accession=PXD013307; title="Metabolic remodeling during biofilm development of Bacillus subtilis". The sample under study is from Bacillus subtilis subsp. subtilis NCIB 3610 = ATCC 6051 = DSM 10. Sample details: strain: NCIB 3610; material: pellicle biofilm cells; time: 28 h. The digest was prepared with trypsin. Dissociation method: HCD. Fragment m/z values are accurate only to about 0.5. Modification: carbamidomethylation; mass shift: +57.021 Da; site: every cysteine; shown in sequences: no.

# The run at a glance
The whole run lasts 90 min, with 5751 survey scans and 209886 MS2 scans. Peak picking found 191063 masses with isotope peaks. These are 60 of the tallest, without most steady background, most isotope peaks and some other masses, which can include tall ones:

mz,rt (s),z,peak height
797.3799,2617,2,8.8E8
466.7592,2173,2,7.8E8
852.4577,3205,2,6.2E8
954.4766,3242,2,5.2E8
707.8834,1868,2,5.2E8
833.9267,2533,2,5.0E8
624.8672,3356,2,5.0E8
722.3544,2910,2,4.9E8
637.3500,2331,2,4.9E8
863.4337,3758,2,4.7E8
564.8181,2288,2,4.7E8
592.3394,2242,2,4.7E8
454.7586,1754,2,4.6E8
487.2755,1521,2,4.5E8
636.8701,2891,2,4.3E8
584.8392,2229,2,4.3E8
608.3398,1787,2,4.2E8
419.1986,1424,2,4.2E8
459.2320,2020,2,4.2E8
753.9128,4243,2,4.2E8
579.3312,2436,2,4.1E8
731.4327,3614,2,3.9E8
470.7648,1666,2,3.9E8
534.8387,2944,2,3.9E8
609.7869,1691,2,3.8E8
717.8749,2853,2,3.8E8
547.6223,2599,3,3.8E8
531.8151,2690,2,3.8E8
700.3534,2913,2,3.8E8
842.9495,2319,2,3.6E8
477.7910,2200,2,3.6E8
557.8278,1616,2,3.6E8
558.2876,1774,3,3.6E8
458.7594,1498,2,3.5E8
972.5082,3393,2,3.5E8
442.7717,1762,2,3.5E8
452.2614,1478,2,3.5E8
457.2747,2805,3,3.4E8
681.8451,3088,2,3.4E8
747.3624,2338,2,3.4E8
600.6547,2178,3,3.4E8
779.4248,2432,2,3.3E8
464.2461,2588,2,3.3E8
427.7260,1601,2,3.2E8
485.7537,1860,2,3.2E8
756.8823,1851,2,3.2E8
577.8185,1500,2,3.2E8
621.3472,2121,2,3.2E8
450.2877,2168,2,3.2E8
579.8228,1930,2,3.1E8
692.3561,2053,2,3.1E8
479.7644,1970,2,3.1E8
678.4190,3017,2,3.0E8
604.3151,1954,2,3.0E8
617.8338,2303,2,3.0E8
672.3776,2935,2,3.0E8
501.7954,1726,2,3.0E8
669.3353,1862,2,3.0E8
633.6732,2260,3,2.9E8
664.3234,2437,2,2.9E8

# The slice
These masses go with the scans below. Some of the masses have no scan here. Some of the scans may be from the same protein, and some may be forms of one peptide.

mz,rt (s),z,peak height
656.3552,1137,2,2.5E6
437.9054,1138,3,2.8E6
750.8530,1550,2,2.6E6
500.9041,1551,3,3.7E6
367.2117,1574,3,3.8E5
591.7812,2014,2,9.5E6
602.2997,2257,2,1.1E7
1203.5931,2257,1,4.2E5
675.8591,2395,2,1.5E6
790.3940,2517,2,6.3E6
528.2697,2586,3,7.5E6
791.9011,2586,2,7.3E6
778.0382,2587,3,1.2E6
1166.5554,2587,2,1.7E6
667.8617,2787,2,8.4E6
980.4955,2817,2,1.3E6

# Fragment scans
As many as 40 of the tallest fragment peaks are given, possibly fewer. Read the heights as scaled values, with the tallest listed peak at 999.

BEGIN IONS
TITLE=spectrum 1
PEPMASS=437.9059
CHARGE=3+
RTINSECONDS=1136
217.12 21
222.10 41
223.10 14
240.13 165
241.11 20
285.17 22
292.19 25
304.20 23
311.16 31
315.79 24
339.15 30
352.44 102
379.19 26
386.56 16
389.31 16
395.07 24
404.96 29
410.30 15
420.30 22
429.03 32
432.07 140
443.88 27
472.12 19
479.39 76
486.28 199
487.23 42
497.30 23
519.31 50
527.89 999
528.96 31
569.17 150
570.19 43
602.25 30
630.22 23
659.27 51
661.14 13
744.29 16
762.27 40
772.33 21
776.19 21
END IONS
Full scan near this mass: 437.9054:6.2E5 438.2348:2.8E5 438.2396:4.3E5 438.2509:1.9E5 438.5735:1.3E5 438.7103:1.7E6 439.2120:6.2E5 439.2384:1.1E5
Likeliest peptide: EKPAERDPLTR 99%
Source protein: Glutamate synthase [NADPH] small chain (gltB, O34399)
Assigned peaks: b2-H2O at 240.13; y9+++ at 352.44; y6++ at 379.19; parent-H2O+++ at 432.07; y7++ at 443.88; y8++ at 479.39; y4 at 486.28; y4 13C at 487.23; y9++ at 527.89; b10++ at 569.17

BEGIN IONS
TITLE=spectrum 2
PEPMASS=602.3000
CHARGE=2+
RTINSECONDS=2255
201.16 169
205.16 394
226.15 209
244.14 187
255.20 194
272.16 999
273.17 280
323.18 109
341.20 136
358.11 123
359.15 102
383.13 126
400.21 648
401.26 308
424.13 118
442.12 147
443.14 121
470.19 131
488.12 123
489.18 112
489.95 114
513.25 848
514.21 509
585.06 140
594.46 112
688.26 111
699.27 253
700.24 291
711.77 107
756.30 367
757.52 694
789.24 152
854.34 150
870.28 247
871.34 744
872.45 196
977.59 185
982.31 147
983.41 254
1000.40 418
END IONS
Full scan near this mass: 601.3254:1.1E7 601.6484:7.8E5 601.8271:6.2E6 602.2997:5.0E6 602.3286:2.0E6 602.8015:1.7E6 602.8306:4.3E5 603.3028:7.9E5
Likeliest peptide: GFENGWIQPR 99%
Source protein: Glutamate synthase [NADPH] small chain (gltB, O34399)
Assigned peaks: b2 at 205.16; y2 at 272.16; y3-NH3 at 383.13; y3 at 400.21; b5-NH3 at 488.12; y4 at 513.25; y5 at 699.27; y6 at 756.30; y7 at 870.28

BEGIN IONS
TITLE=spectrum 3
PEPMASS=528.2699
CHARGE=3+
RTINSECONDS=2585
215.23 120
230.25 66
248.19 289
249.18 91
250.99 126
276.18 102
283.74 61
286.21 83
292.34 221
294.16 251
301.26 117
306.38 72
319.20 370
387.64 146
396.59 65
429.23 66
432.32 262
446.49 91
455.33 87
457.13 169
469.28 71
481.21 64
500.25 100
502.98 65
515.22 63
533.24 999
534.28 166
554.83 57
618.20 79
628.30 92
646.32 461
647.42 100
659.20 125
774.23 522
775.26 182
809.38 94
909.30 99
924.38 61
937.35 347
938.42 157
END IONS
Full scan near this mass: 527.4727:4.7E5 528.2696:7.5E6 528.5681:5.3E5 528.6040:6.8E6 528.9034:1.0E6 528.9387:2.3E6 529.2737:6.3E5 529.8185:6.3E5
Likeliest peptide: GVHYAMDYLTLATK 99%
Source protein: Glutamate synthase [NADPH] small chain (gltB, O34399)
Assigned peaks: y2 at 248.19; b3 at 294.16; y3 at 319.20; b7++ at 387.64; a4 at 429.23; y4 at 432.32; b4 at 457.13; b8++ at 469.28; y5-H2O at 515.22; y5 at 533.24; y5 13C at 534.28; y10-H2O++ at 554.83; y6-H2O at 628.30; y6 at 646.32; y6 13C at 647.42; b6 at 659.20; b7 at 774.23; b7 13C at 775.26; y7 at 809.38; y8 at 924.38; b8 at 937.35; b8 13C at 938.42

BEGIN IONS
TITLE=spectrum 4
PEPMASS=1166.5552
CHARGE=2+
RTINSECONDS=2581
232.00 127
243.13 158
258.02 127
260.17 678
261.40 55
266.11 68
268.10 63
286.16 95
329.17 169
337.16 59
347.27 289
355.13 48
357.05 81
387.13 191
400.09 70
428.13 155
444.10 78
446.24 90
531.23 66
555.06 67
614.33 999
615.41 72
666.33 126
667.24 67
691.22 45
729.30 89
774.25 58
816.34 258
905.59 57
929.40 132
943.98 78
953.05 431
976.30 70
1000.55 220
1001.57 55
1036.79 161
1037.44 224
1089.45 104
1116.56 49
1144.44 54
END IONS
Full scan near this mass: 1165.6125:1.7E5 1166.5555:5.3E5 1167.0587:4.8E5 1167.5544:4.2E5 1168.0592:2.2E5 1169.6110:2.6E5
Likeliest peptide: VCPAPCEGSCTLAISDPAVSIK 98%
Source protein: Glutamate synthase [NADPH] small chain (gltB, O34399)
Assigned peaks: a2 at 232.00; y2-NH3 at 243.13; y2 at 260.17; a3 or y3-H2O at 329.17; y3 at 347.27; b3 at 357.05; a4 at 400.09; b4 at 428.13; y4 at 446.24; y6 at 614.33; y6 13C at 615.41; y7 at 729.30; y8 at 816.34; y9 at 929.40; y18++ at 953.05; y10 at 1000.55; y10 13C at 1001.57; y20++ at 1037.44

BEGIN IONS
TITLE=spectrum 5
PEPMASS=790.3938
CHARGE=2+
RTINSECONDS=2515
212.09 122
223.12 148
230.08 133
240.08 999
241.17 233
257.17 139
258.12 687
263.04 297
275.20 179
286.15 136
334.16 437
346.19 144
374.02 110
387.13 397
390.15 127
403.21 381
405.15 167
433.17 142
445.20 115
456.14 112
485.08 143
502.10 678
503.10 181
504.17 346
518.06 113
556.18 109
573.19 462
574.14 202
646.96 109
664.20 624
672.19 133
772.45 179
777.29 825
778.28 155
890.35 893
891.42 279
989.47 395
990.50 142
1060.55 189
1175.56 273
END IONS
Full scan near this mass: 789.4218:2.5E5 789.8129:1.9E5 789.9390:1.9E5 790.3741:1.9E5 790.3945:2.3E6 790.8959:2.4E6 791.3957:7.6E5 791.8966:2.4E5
Likeliest peptide: EQFDAVILCTGAQK 99%
Source protein: Glutamate synthase [NADPH] small chain (gltB, O34399)
Assigned peaks: a2 at 230.08; b2-H2O at 240.08; y2-H2O at 257.17; b2 at 258.12; y2 at 275.20; y3 at 346.19; b3-H2O at 387.13; y4 at 403.21; b3 at 405.15; b4-H2O at 502.10; y5 at 504.17; b5-H2O at 573.19; y6 at 664.20; b6-H2O at 672.19; y7 at 777.29; y7 13C at 778.28; y8 at 890.35; y8 13C at 891.42; y9 at 989.47; y9 13C at 990.50; y10 at 1060.55; y11 at 1175.56

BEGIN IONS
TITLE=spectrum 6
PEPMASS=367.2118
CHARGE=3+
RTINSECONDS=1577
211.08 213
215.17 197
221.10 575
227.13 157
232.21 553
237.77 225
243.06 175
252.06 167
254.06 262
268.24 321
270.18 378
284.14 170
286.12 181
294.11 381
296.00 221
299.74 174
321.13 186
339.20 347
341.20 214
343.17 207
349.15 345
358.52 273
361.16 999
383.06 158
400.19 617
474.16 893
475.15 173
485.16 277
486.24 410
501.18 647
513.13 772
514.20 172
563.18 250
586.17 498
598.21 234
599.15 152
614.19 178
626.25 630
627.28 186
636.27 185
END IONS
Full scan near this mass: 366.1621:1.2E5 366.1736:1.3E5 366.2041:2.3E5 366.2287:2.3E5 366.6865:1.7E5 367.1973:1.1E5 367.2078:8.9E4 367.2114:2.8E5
Likeliest peptide: QRDLLIEGR 99%
Source protein: Glutamate synthase [NADPH] small chain (gltB, O34399)
Assigned peaks: y2 at 232.21; y4++ at 237.77; y5++ at 294.11; y3-H2O at 343.17; y3 at 361.16; b3-NH3 at 383.06; b3 at 400.19; y4 at 474.16; y4 13C at 475.15; y8++ at 486.24; b4 at 513.13; b4 13C at 514.20; b5 at 626.25; b5 13C at 627.28

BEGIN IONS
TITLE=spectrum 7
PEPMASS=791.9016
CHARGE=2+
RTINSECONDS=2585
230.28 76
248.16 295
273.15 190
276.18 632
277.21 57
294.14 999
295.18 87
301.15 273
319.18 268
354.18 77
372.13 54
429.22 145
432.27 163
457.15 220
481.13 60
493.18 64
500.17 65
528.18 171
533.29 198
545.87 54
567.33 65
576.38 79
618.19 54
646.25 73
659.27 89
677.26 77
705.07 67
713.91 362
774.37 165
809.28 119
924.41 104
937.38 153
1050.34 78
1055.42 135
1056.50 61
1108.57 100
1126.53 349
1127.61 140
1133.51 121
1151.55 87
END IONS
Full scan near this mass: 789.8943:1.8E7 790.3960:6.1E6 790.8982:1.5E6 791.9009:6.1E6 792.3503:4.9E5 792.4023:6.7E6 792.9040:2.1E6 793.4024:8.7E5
Same neutral mass as scan 3, at another charge and at about the same time. The peaks in common include scan 3's b7, b8, y2, y3, y4, y5, y6 and y8.
Likeliest peptide: GVHYAMDYLTLATK 99%
Source protein: Glutamate synthase [NADPH] small chain (gltB, O34399)
Assigned peaks: y2 at 248.16; b3-H2O at 276.18; b3 at 294.14; y3-H2O at 301.15; y3 at 319.18; a4 at 429.22; y4 at 432.27; b4 at 457.15; a5 at 500.17; b5 at 528.18; y5 at 533.29; b10++ at 576.38; y6 at 646.25; b6 at 659.27; y12++ at 713.91; b7 at 774.37; y8 at 924.41; b8 at 937.38; b9 at 1050.34; y9 at 1055.42; y9 13C at 1056.50; y10-H2O at 1108.57; y10 at 1126.53; y10 13C at 1127.61; b10-H2O at 1133.51; b10 at 1151.55

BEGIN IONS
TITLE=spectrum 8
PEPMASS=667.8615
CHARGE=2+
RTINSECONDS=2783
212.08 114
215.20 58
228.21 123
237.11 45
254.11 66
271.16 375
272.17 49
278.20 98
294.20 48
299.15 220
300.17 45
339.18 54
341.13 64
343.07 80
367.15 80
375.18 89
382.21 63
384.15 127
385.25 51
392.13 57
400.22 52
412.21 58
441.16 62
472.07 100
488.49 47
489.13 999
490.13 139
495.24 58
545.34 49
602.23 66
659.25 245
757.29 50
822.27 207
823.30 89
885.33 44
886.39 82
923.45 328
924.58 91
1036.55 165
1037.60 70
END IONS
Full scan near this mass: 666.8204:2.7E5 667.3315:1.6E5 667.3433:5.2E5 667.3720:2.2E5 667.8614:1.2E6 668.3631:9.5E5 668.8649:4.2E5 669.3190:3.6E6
Likeliest peptide: AGGLLTYGIPNMK 99%
Source protein: Glutamate synthase [NADPH] small chain (gltB, O34399)
Assigned peaks: a4 at 271.16; y2 at 278.20; b4 at 299.15; y3-NH3 at 375.18; a5 at 384.15; y3 at 392.13; b5 at 412.21; y4-NH3 at 472.07; y4 at 489.13; y4 13C at 490.13; b6-H2O at 495.24; y5 at 602.23; y6 at 659.25; y7 at 822.27; y7 13C at 823.30; y8 at 923.45; y8 13C at 924.58; y9 at 1036.55; y9 13C at 1037.60

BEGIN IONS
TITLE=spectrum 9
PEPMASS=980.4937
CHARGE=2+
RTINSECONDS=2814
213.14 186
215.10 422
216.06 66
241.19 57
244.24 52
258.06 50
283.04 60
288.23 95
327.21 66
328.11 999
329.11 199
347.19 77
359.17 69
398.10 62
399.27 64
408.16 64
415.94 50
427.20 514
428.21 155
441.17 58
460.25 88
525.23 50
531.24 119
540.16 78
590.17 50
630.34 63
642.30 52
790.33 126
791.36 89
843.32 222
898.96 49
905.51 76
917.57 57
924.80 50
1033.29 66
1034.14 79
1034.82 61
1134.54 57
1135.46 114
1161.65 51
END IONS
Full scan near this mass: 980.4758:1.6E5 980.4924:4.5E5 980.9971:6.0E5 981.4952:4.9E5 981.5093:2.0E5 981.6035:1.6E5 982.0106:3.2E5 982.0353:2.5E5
Likeliest peptide: DVIVIGGGDTGADCVATALR 99%
Source protein: Glutamate synthase [NADPH] small chain (gltB, O34399)
Assigned peaks: b2 at 215.10; y2 at 288.23; b3 at 328.11; y3 at 359.17; a4 at 399.27; b4 at 427.20; b4 13C at 428.21; y4 at 460.25; y5 at 531.24; b5 at 540.16; y6 at 630.34; y7 at 790.33; y8 at 905.51; y11 at 1134.54

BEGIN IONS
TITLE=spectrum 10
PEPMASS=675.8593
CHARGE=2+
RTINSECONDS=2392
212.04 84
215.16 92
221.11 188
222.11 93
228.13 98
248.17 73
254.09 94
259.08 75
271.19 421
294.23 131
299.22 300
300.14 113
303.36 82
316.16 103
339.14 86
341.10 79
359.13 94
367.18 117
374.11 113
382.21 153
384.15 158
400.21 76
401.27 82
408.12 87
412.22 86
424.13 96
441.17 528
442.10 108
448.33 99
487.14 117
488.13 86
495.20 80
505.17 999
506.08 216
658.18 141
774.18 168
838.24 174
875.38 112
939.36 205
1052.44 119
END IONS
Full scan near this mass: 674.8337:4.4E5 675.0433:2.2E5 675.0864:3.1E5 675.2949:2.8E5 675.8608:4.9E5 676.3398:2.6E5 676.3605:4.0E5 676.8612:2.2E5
Compared with scan 8, the neutral mass is about 16.00 Da heavier. The peaks in common include scan 8's b4 and b5. Shifted by that mass: scan 8's y2 to 294.23, y3 to 408.12, y4 to 505.17, y7 to 838.24, y8 to 939.36.
Likeliest peptide: AGGLLTYGIPNM(ox)K 99%
Source protein: Glutamate synthase [NADPH] small chain (gltB, O34399)
Assigned peaks: a4 at 271.19; y2 at 294.23; b4 at 299.22; a5 at 384.15; y3 at 408.12; b5 at 412.22; y4-H2O at 487.14; b6-H2O at 495.20; y4 at 505.17; y4 13C at 506.08; b7-H2O or y6-NH3 at 658.18; y7 at 838.24; y8 at 939.36; y9 at 1052.44

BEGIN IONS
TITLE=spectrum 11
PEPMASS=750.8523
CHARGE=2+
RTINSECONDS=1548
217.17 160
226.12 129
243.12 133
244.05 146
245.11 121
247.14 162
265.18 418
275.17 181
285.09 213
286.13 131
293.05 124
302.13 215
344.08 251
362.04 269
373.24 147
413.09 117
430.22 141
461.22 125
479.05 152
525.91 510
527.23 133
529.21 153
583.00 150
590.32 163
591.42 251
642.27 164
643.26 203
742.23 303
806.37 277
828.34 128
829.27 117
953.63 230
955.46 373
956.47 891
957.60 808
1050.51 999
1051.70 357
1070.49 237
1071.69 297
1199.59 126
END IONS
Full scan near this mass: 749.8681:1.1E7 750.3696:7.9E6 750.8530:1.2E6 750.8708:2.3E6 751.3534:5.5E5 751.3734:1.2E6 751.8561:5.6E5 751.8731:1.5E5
Likeliest peptide: EYSAPFSEEASKR 99%
Source protein: Glutamate synthase [NADPH] small chain (gltB, O34399)
Assigned peaks: a2 at 265.18; b2-H2O at 275.17; y2-H2O at 285.09; b2 at 293.05; b3-H2O at 362.04; y3-NH3 at 373.24; y4 at 461.22; y9++ at 525.91; y5 at 590.32; parent-H2O++ at 742.23; y7 at 806.37; y8 at 953.63; y9 at 1050.51; y9 13C at 1051.70

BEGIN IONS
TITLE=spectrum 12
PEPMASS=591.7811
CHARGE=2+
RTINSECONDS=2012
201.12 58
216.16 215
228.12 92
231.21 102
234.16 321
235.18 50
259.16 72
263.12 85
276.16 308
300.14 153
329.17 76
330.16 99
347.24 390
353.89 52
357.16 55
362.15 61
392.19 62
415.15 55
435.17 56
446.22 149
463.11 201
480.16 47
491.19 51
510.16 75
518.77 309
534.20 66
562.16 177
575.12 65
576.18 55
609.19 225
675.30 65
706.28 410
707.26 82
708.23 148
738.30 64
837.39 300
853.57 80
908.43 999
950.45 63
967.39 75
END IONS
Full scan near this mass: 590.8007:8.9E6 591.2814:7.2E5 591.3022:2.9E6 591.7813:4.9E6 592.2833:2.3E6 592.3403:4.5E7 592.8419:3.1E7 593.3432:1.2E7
Likeliest peptide: TNNFPEFTGR 90%
Source protein: Glutamate synthase [NADPH] small chain (gltB, O34399)
Assigned peaks: b2 at 216.16; b3 at 330.16; y6++ at 353.89; y4-NH3 at 463.11; y4 at 480.16; y5 at 609.19; a6 at 675.30; y6 at 706.28; y6 13C at 707.26; y7 at 853.57; y8-NH3 at 950.45; y8 at 967.39

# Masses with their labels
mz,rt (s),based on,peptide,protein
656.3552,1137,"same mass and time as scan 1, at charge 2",EKPAERDPLTR,gltB
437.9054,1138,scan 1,EKPAERDPLTR,gltB
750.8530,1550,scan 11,EYSAPFSEEASKR,gltB
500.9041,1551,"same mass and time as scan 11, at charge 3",EYSAPFSEEASKR,gltB
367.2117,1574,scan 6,QRDLLIEGR,gltB
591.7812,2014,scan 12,TNNFPEFTGR,gltB
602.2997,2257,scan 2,GFENGWIQPR,gltB
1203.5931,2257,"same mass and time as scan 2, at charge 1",GFENGWIQPR,gltB
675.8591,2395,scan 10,AGGLLTYGIPNM(ox)K,gltB
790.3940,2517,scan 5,EQFDAVILCTGAQK,gltB
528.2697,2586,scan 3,GVHYAMDYLTLATK,gltB
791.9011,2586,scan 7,GVHYAMDYLTLATK,gltB
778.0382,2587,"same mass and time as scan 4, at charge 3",VCPAPCEGSCTLAISDPAVSIK,gltB
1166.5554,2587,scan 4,VCPAPCEGSCTLAISDPAVSIK,gltB
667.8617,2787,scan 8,AGGLLTYGIPNMK,gltB
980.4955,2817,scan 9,DVIVIGGGDTGADCVATALR,gltB

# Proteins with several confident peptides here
- Scans 1, 2, 3, 4, 5, 6, 7, 8, 9, 10, 11 and 12: 10 peptides of Glutamate synthase [NADPH] small chain (gltB, O34399). These scans cover residues 13-23, 29-41, 95-126, 136-145, 187-199, 236-258, 262-275 and 294-313 of its 493 residues.